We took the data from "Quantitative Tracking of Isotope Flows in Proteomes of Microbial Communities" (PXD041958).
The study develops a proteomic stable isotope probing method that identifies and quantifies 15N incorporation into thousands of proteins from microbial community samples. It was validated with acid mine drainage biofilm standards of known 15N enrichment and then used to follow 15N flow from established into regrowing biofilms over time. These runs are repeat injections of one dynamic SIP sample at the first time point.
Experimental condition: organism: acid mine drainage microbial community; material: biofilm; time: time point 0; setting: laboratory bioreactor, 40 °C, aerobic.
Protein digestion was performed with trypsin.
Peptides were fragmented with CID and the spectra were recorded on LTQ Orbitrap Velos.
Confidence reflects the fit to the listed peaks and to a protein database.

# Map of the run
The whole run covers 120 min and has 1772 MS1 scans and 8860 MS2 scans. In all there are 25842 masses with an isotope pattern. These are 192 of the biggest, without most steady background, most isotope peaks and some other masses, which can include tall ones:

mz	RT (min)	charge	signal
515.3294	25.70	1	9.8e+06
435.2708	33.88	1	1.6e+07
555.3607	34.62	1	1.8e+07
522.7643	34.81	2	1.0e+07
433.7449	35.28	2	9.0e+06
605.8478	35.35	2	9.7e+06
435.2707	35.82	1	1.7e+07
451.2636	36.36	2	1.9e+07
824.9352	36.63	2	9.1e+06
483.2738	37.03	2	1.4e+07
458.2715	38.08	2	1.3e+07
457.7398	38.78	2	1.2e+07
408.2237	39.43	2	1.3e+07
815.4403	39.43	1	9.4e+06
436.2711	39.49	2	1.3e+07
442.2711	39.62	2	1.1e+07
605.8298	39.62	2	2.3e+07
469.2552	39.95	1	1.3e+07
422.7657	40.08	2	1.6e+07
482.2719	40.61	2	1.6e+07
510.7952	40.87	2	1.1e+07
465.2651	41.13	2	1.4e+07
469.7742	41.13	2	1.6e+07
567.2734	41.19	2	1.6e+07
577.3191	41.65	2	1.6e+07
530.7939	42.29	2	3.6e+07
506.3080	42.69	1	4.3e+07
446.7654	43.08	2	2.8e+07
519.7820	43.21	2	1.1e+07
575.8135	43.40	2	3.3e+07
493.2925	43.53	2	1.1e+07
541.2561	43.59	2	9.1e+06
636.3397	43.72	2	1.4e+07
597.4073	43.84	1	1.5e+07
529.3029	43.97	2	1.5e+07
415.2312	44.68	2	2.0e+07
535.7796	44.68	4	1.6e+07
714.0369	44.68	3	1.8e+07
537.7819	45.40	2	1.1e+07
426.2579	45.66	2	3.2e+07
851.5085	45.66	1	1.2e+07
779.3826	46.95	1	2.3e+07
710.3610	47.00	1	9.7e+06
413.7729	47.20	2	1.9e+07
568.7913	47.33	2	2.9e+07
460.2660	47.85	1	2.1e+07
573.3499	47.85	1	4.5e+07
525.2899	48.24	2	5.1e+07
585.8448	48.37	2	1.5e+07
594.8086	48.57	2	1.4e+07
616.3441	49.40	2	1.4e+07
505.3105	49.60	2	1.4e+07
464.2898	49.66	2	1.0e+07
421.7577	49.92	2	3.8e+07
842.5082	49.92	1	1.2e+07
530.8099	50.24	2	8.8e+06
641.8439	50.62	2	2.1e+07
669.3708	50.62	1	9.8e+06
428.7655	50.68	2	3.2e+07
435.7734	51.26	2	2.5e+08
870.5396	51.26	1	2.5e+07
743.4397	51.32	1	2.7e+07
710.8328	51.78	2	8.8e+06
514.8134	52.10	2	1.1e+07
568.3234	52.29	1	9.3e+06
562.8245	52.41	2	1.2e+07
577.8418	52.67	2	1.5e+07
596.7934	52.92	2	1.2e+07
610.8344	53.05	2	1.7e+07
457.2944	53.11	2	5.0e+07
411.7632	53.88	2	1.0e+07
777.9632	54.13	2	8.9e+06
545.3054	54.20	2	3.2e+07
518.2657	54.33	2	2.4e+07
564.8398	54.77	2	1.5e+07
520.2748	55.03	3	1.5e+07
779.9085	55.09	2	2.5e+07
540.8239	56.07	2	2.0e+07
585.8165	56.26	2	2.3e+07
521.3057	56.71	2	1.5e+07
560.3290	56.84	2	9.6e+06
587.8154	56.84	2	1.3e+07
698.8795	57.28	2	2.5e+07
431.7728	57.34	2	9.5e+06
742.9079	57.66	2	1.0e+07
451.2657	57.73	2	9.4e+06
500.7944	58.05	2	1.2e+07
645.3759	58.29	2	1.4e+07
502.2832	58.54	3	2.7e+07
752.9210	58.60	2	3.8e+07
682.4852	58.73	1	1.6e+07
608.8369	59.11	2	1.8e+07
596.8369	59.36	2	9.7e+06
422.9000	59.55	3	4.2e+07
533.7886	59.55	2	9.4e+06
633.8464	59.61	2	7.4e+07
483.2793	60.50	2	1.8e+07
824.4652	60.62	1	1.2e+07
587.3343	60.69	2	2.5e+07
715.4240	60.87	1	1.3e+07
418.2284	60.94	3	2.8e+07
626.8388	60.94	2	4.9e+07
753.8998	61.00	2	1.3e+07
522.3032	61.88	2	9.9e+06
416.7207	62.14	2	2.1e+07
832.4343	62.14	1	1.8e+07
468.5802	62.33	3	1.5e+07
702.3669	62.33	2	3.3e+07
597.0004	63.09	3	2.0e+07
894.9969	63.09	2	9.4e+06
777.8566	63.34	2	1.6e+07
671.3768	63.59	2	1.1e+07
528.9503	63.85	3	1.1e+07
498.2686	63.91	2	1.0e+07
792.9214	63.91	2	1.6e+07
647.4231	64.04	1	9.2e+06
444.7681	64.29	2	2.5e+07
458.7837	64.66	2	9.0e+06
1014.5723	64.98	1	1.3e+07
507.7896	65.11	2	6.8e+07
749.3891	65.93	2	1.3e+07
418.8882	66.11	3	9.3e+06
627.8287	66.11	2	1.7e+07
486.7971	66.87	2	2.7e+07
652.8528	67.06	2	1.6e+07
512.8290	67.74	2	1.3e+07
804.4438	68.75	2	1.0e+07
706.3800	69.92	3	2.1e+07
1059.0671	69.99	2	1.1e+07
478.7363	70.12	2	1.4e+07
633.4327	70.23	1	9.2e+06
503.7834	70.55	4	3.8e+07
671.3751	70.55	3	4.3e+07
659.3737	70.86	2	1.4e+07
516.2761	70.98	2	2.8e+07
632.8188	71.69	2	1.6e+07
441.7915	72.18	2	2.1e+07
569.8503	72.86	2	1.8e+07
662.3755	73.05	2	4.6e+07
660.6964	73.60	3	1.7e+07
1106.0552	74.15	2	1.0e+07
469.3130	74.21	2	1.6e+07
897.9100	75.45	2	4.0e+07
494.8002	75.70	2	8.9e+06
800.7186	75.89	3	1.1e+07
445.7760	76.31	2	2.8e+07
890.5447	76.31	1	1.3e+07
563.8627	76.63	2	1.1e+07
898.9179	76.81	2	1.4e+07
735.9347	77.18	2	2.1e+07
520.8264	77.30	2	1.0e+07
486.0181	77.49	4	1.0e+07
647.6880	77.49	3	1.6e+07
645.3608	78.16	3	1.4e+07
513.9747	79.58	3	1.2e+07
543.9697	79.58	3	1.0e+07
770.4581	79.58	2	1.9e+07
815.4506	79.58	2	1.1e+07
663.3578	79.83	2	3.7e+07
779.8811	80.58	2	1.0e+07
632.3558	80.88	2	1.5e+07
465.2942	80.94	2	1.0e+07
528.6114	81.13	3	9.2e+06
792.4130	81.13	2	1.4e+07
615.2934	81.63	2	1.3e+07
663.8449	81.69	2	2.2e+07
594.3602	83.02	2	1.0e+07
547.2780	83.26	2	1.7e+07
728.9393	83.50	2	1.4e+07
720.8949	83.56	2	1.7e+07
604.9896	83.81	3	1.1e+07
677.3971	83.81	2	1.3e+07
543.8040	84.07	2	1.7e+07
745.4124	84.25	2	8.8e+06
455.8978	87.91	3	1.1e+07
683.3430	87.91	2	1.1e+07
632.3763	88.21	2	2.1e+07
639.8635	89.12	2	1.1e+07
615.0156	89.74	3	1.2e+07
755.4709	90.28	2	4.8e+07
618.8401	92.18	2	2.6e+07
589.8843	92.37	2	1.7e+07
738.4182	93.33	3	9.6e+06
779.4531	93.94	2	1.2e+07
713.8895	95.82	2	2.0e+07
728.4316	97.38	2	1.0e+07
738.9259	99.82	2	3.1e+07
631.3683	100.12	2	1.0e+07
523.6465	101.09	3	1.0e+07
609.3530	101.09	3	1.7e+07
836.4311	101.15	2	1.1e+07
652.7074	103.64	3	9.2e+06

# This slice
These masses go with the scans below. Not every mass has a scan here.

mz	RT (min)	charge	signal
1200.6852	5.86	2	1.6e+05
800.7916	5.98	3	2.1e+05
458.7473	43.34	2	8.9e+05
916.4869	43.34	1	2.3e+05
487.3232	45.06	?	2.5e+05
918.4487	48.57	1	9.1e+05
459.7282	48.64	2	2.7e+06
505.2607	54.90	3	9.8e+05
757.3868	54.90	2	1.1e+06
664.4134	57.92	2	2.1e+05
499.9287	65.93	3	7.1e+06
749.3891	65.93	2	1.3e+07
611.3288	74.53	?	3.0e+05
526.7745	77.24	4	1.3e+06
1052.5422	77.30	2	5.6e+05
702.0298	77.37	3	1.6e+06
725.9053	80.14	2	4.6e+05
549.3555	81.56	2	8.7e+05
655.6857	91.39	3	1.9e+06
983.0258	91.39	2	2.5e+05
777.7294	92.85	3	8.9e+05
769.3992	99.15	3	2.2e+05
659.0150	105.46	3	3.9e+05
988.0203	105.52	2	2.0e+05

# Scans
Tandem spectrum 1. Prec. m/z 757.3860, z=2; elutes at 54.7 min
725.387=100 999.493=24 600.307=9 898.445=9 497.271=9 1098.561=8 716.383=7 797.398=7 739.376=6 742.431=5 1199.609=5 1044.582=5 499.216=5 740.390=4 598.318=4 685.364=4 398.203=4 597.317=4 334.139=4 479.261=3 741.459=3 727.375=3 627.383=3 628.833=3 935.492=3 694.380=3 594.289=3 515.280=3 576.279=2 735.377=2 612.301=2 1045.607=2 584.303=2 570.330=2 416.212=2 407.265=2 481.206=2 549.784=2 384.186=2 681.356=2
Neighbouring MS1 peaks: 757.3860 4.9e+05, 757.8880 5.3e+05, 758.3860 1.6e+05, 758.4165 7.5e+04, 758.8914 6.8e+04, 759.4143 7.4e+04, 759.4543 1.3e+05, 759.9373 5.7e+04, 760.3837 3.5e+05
Peaks accounted for:
  725.39 prec-CH4SO++
  999.49 y_8
  600.31 y_10++
  898.45 y_7
  497.27 b_6-H2O
  1098.56 y_9
  797.40 y_6
  1199.61 y_10
  598.32 b_7-H2O
  685.36 y_12++
  398.20 b_5-H2O
  597.32 y_4
  935.49 y_8-CH4SO
  515.28 b_6
  416.21 b_5
  549.78 y_9++
Likeliest peptide: SGGLTVTTAEM[+15.9949]FKR
Match probability: 99%

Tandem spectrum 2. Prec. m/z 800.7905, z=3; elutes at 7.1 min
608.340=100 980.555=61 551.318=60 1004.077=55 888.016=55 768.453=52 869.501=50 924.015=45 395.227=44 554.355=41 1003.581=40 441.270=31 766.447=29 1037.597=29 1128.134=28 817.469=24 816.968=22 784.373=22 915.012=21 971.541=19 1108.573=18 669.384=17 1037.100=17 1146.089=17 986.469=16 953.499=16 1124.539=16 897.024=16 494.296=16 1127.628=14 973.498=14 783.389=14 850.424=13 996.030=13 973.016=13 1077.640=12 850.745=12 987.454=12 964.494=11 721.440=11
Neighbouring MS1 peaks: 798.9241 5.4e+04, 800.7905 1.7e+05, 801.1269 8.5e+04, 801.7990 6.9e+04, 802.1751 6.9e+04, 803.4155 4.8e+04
Peaks accounted for:
  608.34 y_6
  980.56 y_19++
  551.32 y_5
  768.45 b_7
  869.50 b_8
  924.02 y_18++
  395.23 y_3
  554.36 b_5
  441.27 b_4
  766.45 y_15++
  1037.60 y_20++ M+1
  817.47 y_16++ M+1
  816.97 y_16++
  915.01 y_18-H2O++
  971.54 y_19-H2O++
  669.38 b_6
  1037.10 y_20++
  494.30 y_4
Likeliest peptide: DVLLLDVTPLSLGLETLGGVFTK
Match probability: 55%
Other possibilities: DVLLLDVTPLSLGIETLGGVFTK (35%)
The sequence fits with Ile and with Leu.

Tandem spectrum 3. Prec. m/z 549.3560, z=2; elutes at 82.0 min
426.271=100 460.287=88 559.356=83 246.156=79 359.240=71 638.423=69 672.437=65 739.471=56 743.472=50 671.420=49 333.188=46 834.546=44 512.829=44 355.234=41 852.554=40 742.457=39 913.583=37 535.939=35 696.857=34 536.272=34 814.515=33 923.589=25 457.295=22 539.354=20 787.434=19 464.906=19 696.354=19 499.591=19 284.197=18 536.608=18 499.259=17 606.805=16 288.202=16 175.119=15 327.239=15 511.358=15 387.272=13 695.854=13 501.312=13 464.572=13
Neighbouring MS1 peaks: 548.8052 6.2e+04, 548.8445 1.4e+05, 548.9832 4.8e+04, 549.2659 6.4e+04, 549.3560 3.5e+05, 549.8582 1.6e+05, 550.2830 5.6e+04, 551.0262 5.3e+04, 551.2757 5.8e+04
Peaks accounted for:
  426.27 b_5
  460.29 y_4
  559.36 y_5
  246.16 y_2
  359.24 y_3
  638.42 b_7
  672.44 y_6
  739.47 b_8
  743.47 y_7
  834.55 b_9-H2O
  355.23 b_4
  852.55 b_9
  913.58 y_9
  814.52 y_8
  923.59 b_10
  457.30 y_9++
  539.35 b_6
  284.20 b_3
  175.12 y_1
  327.24 a_4
  511.36 a_6
Likeliest peptide: AIVAAIVTLAR
Match probability: 99%

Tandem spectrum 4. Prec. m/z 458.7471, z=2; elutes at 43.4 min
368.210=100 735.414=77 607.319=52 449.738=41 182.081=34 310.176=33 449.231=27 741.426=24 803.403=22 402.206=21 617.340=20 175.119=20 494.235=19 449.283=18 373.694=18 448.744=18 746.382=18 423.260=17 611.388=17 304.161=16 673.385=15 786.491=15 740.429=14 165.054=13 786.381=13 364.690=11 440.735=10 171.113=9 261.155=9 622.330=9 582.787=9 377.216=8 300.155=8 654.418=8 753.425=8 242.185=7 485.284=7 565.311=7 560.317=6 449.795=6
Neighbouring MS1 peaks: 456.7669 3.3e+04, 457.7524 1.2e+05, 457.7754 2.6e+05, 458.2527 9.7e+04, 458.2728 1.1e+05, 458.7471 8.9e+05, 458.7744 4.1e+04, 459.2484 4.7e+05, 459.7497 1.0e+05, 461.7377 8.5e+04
Peaks accounted for:
  368.21 b_7++
  735.41 b_7
  607.32 b_6
  449.74 prec-H2O++
  182.08 y_1
  310.18 y_2
  803.40 y_7
  402.21 y_7++
  617.34 y_5
  494.24 b_5
  373.69 y_6++
  746.38 y_6
  423.26 y_3
  304.16 b_6++
  786.38 y_7-NH3
  364.69 y_6-H2O++
  171.11 b_2
  300.16 b_3
  242.19 IK internal
  560.32 y_4
Likeliest peptide: LGEGHIKY
Match probability: 99%

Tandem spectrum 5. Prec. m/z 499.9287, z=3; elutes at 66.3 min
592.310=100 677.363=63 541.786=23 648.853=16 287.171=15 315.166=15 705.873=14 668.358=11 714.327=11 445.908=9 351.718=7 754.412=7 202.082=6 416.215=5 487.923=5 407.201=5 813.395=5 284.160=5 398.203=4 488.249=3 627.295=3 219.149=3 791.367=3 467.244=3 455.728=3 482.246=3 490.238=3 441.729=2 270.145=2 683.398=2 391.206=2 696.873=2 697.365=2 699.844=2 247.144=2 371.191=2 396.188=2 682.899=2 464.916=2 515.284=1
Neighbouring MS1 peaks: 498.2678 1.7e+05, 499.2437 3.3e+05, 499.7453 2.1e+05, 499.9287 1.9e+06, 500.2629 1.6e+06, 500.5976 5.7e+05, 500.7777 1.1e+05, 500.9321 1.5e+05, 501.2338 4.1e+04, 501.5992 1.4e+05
Against scan 1, the neutral mass is about 15.99 Da lighter. Shared peaks include that scan's b_5 and b_6. Moved by the same mass, divided by the ion's charge: that scan's y_9++ to 541.79, y_10++ to 592.31, y_12++ to 677.36.
Peaks accounted for:
  592.31 y_10++
  677.36 y_12++
  541.79 y_9++
  648.85 y_11++
  287.17 a_4
  315.17 b_4
  705.87 y_13++
  668.36 y_12-H2O++
  202.08 b_3
  416.22 b_5
  398.20 b_5-H2O
  441.73 y_7++
  391.21 y_6++
  696.87 y_13-H2O++
  697.37 y_13-NH3++
  515.28 b_6
Likeliest peptide: SGGLTVTTAEMFKR
Match probability: 99%

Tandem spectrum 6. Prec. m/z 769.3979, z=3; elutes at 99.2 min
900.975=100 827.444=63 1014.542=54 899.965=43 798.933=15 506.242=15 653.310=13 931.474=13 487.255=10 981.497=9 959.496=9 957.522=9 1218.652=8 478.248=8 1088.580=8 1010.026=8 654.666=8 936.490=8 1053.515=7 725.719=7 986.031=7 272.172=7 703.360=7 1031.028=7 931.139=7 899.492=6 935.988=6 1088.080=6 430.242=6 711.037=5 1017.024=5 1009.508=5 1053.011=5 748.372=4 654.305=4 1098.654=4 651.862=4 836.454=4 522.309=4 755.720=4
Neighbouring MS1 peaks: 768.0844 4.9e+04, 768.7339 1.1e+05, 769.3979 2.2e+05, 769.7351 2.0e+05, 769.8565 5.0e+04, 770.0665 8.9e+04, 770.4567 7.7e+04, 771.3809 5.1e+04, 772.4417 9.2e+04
Peaks accounted for:
  900.98 y_16++
  827.44 y_15++
  1014.54 y_19++
  798.93 y_14++
  506.24 b_5
  653.31 b_6
  957.52 y_17++
  478.25 a_5
  1088.58 y_20++ M+1
  725.72 y_20+++
  986.03 y_18++
  899.49 y_7
  1088.08 y_20++
Likeliest peptide: MFGGLFGGGDIEILPQELKER
Match probability: 90%

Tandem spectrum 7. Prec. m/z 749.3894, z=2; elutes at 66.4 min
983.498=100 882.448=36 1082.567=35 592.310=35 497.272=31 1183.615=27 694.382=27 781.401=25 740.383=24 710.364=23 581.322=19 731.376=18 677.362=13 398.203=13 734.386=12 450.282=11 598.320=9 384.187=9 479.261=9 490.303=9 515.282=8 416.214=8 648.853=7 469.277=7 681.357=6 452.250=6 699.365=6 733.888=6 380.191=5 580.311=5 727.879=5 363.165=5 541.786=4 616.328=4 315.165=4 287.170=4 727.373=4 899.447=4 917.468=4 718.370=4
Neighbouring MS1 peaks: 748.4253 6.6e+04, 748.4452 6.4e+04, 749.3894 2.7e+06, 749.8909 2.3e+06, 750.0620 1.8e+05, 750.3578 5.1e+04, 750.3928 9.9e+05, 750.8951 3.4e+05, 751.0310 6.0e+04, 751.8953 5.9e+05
The same neutral mass as scan 5, at another charge and at about the same time. Recurring here: that scan's b_4, b_5, b_6, y_9++, y_10++, y_11++ and y_12++.
Peaks accounted for:
  983.50 y_8
  882.45 y_7
  1082.57 y_9
  592.31 y_10++
  497.27 b_6-H2O
  1183.62 y_10
  781.40 y_6
  740.38 prec-H2O++
  710.36 y_5
  581.32 y_4
  677.36 y_12++
  398.20 b_5-H2O
  450.28 y_3
  598.32 b_7-H2O
  515.28 b_6
  416.21 b_5
  648.85 y_11++
  699.37 b_8-H2O
  541.79 y_9++
  616.33 b_7
  315.17 b_4
  287.17 a_4
  899.45 b_10-H2O
Likeliest peptide: SGGLTVTTAEMFKR
Match probability: 99%

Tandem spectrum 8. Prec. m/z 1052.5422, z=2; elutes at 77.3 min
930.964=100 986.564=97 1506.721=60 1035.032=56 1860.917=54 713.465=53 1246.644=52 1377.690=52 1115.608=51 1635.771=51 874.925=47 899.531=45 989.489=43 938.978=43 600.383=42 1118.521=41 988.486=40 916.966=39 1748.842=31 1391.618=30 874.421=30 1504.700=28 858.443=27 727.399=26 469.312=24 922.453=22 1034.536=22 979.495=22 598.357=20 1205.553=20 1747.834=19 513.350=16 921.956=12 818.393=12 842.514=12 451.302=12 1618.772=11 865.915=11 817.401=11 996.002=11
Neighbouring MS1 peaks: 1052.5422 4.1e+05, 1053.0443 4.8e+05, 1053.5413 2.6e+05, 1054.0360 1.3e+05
Peaks accounted for:
  930.96 b_16++
  986.56 y_9
  1506.72 y_13
  1860.92 b_16
  713.47 y_6
  1246.64 y_11
  1377.69 y_12
  1115.61 y_10
  1635.77 y_14
  874.93 y_15++
  899.53 y_8
  989.49 b_8
  938.98 y_16++
  600.38 y_5
  1118.52 b_9
  1748.84 y_15
  1391.62 b_12
  874.42 b_15++
  1504.70 b_13
  858.44 b_7
  727.40 b_6
  469.31 b_4
  922.45 b_16-NH3++
  979.50 b_17++
  598.36 b_5
  1205.55 b_10
  1747.83 b_15
  513.35 y_4
  921.96 b_16-H2O++
  818.39 y_14++
  842.51 y_7
  451.30 b_4-H2O
  865.92 b_15-NH3++
  996.00 y_17++
Likeliest peptide: LNKIEEMMESGQ[+0.9840]ISRLPK
Match probability: 98%

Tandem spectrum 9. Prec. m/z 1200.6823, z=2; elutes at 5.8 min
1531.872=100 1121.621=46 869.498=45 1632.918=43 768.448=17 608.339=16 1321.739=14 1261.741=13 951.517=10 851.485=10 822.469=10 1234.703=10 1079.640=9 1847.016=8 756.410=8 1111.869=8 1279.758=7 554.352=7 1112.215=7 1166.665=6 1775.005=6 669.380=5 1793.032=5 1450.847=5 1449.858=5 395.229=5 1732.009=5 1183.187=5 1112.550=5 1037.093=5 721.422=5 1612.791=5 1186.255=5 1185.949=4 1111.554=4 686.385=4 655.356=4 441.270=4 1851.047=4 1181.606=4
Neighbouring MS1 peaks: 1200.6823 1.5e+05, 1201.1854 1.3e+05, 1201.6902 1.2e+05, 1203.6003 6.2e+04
Peaks accounted for:
  1531.87 y_15
  1121.62 y_11
  869.50 b_8
  1632.92 y_16
  768.45 b_7
  608.34 y_6
  1321.74 y_13
  1261.74 b_12-H2O
  951.52 y_9
  851.49 b_8-H2O
  822.47 y_8
  1234.70 y_12
  1079.64 b_10
  1847.02 y_18
  1279.76 b_12
  554.35 b_5
  1166.67 b_11
  1775.01 b_17-H2O
  669.38 b_6
  1793.03 b_17
  1449.86 b_14
  395.23 y_3
  1732.01 y_17
  1037.09 y_20++
  721.42 y_7
  441.27 b_4
Likeliest peptide: DVLLLDVTPLSLGLETLGGVFTK
Match probability: 60%
Other possibilities: DVLLLDVTPLSLGIETLGGVFTK (40%)
The sequence fits with Ile and with Leu.

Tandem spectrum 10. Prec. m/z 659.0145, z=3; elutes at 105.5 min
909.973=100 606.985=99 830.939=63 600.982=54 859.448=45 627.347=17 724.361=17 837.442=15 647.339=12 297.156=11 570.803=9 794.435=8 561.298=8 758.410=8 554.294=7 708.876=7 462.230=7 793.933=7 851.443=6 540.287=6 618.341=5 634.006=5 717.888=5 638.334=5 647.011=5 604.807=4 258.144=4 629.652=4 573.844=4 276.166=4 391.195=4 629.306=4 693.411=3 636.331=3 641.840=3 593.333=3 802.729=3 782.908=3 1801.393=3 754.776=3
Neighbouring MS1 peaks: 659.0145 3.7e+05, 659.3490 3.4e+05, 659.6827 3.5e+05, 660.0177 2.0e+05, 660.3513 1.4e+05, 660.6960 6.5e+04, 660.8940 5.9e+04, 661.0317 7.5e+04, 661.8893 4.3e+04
Peaks accounted for:
  909.97 y_15++
  606.99 y_15+++
  830.94 y_13++
  859.45 y_14++
  627.35 y_5-H2O
  297.16 b_4-H2O
  540.29 y_8++
  717.89 y_11++
  604.81 y_9++
  258.14 b_3
  636.33 b_7-H2O
Likeliest peptide: GVTGPELIEFMREQ[+0.9840]VLR
Match probability: 85%
Other possibilities: none of these (15%)

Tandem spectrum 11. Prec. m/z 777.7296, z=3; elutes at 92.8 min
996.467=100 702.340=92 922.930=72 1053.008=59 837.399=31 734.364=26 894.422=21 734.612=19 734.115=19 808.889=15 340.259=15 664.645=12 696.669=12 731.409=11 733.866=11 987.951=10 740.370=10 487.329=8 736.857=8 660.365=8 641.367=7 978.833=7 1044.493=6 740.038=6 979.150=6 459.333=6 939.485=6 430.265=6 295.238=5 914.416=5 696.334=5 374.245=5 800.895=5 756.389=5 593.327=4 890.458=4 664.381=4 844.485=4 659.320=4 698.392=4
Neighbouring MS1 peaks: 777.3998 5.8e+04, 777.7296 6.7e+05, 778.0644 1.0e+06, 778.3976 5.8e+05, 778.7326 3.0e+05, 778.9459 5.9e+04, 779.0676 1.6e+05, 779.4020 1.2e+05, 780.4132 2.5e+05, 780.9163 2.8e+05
Peaks accounted for:
  996.47 y_20++
  702.34 y_21+++
  922.93 y_19++
  1053.01 y_21++
  837.40 y_17++
  894.42 y_18++
  808.89 y_16++
  340.26 b_3
  664.65 y_20+++
  731.41 y_7
  987.95 y_20-NH3++
  740.37 y_22+++ M+1
  487.33 b_4
  736.86 y_14++
  660.37 y_6
  641.37 b_6-NH3
  1044.49 y_21-NH3++
  740.04 y_22+++
  459.33 a_4
  914.42 y_19-NH3++
  374.25 LIF internal
  800.90 b_16++
  844.49 y_8
  698.39 b_7-NH3
Likeliest peptide: ILIFGNGGSSSDAMHIAGELVSR
Match probability: 90%

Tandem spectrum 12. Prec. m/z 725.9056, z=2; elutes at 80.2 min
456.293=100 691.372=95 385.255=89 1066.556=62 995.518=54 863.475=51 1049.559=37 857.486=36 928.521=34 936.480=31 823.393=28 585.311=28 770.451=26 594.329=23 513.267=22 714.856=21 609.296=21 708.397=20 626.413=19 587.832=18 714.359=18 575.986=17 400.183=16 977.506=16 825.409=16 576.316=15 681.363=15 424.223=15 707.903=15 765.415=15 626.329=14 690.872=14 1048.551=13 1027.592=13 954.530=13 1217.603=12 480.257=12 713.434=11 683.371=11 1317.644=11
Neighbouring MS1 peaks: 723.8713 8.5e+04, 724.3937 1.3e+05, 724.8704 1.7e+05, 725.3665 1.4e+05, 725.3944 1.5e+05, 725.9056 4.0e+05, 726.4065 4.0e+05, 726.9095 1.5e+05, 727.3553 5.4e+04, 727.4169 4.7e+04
Peaks accounted for:
  456.29 y_4
  385.26 y_3
  1066.56 b_11
  995.52 b_10
  857.49 y_9
  928.52 y_10
  770.45 y_8
  594.33 b_5
  587.83 y_12++
  977.51 b_10-H2O
  825.41 b_8
  576.32 b_5-H2O
  681.36 b_6
  424.22 b_3
  1048.55 b_11-H2O
  1027.59 y_11
  713.43 y_7
Likeliest peptide: YLFVASGSGIAPLR
Match probability: 99%

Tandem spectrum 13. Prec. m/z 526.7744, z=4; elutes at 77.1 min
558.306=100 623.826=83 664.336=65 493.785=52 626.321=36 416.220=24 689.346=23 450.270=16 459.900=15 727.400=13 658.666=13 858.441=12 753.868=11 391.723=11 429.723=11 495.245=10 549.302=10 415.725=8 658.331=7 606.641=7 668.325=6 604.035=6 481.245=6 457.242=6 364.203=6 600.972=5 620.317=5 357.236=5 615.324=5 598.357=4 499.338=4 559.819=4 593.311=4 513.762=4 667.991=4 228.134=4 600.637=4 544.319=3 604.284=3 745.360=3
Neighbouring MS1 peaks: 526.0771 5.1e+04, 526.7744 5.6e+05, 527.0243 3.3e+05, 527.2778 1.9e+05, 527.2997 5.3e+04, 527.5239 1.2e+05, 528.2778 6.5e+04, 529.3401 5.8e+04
Same neutral mass as scan 8, in a different charge state and at about the same time. Shared peaks include scan 8's b_5, b_6 and b_7.
Peaks accounted for:
  558.31 y_10++
  623.83 y_11++
  664.34 y_17+++
  493.79 y_9++
  626.32 y_16+++
  416.22 y_11+++
  689.35 y_12++
  450.27 y_8++
  459.90 y_12+++
  727.40 b_6
  858.44 b_7
  753.87 y_13++
  429.72 b_7++
  495.25 b_8++
  549.30 y_10-H2O++
  364.20 b_6++
  357.24 y_6++
  598.36 b_5
  228.13 b_2
  745.36 y_13-NH3++
Likeliest peptide: LNKIEEMMESGQ[+0.9840]ISRLPK
Match probability: 95%

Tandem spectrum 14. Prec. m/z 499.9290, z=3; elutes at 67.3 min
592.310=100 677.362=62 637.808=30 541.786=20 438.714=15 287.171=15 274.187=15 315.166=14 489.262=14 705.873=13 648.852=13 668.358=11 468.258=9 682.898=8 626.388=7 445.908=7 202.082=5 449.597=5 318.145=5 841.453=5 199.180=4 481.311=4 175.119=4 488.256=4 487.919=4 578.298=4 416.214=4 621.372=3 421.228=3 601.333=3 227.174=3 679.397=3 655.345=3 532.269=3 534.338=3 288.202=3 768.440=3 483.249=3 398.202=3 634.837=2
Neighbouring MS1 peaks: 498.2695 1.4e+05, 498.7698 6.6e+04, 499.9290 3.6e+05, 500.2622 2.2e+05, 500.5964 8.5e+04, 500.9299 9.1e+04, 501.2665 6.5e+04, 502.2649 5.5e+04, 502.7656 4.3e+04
The same precursor as scan 5. Shared peaks include scan 5's b_3, b_4, b_5, y_9++, y_10++, y_11++, y_12++ and y_13++.
Peaks accounted for:
  592.31 y_10++
  677.36 y_12++
  541.79 y_9++
  287.17 a_4
  315.17 b_4
  705.87 y_13++
  648.85 y_11++
  668.36 y_12-H2O++
  202.08 b_3
  175.12 y_1
  416.21 b_5
  483.25 y_8-H2O++
  398.20 b_5-H2O
Likeliest peptide: SGGLTVTTAEMFKR
Match probability: 90%

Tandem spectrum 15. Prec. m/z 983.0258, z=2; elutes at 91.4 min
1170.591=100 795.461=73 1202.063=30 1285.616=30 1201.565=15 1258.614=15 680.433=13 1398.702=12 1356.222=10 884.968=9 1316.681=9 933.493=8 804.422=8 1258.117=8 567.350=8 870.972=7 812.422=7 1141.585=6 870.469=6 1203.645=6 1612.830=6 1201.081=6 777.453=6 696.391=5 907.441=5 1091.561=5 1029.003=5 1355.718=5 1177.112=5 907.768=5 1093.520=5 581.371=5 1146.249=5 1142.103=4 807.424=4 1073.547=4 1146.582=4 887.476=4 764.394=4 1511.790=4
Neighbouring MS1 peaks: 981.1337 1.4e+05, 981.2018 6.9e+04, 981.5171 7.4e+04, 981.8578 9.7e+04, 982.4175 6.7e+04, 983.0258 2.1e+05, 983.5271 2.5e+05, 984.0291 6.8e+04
Peaks accounted for:
  1170.59 y_10
  795.46 b_8
  1285.62 y_11
  680.43 b_7
  1398.70 y_12
  884.97 y_16++
  933.49 y_17++
  567.35 b_6
  1612.83 y_14
  777.45 b_8-H2O
  1073.55 y_9
  887.48 y_7
  1511.79 y_13
Likeliest peptide: VPGVTLIDPGQ[+0.9840]VYEALHR
Match probability: 95%

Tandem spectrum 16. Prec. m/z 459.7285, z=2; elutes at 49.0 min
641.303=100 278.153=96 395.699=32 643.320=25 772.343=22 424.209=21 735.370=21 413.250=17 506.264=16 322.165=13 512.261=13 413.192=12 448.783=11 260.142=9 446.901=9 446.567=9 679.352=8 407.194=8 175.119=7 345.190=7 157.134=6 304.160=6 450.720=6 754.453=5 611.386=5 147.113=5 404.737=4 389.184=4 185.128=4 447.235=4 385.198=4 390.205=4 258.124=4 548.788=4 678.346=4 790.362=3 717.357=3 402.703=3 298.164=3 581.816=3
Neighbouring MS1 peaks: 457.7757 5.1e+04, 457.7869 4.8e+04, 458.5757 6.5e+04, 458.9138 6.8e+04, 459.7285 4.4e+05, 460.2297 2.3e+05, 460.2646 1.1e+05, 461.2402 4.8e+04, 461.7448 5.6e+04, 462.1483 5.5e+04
Peaks accounted for:
  641.30 b_6
  278.15 y_2
  395.70 y_6++
  643.32 y_5
  772.34 b_7
  424.21 y_7++
  506.26 y_4
  322.17 y_5++
  512.26 b_5
  413.19 b_4
  260.14 y_2-H2O
  407.19 y_3
  450.72 prec-H2O++
  147.11 y_1
  389.18 y_3-H2O
  385.20 a_4
  258.12 b_3-H2O
Likeliest peptide: AGFHVEMK
Match probability: 99%

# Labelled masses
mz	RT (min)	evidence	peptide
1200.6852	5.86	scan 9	DVLLLDVTPLSLGLETLGGVFTK (I or L uncertain)
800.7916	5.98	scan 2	DVLLLDVTPLSLGLETLGGVFTK (I or L uncertain)
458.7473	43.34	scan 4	LGEGHIKY
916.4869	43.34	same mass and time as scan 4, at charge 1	LGEGHIKY
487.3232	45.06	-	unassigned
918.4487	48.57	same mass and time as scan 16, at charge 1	AGFHVEMK
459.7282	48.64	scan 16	AGFHVEMK
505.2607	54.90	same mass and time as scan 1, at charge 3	SGGLTVTTAEM[+15.9949]FKR
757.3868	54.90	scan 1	SGGLTVTTAEM[+15.9949]FKR
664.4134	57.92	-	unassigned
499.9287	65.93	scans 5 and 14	SGGLTVTTAEMFKR
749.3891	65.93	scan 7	SGGLTVTTAEMFKR
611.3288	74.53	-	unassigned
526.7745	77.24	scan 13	LNKIEEMMESGQ[+0.9840]ISRLPK
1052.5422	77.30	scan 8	LNKIEEMMESGQ[+0.9840]ISRLPK
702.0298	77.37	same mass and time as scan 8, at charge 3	LNKIEEMMESGQ[+0.9840]ISRLPK
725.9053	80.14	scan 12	YLFVASGSGIAPLR
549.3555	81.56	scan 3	AIVAAIVTLAR
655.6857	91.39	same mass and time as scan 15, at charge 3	VPGVTLIDPGQ[+0.9840]VYEALHR
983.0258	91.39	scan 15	VPGVTLIDPGQ[+0.9840]VYEALHR
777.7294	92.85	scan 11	ILIFGNGGSSSDAMHIAGELVSR
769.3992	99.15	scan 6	MFGGLFGGGDIEILPQELKER
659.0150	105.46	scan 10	GVTGPELIEFMREQ[+0.9840]VLR
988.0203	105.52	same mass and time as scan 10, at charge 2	GVTGPELIEFMREQ[+0.9840]VLR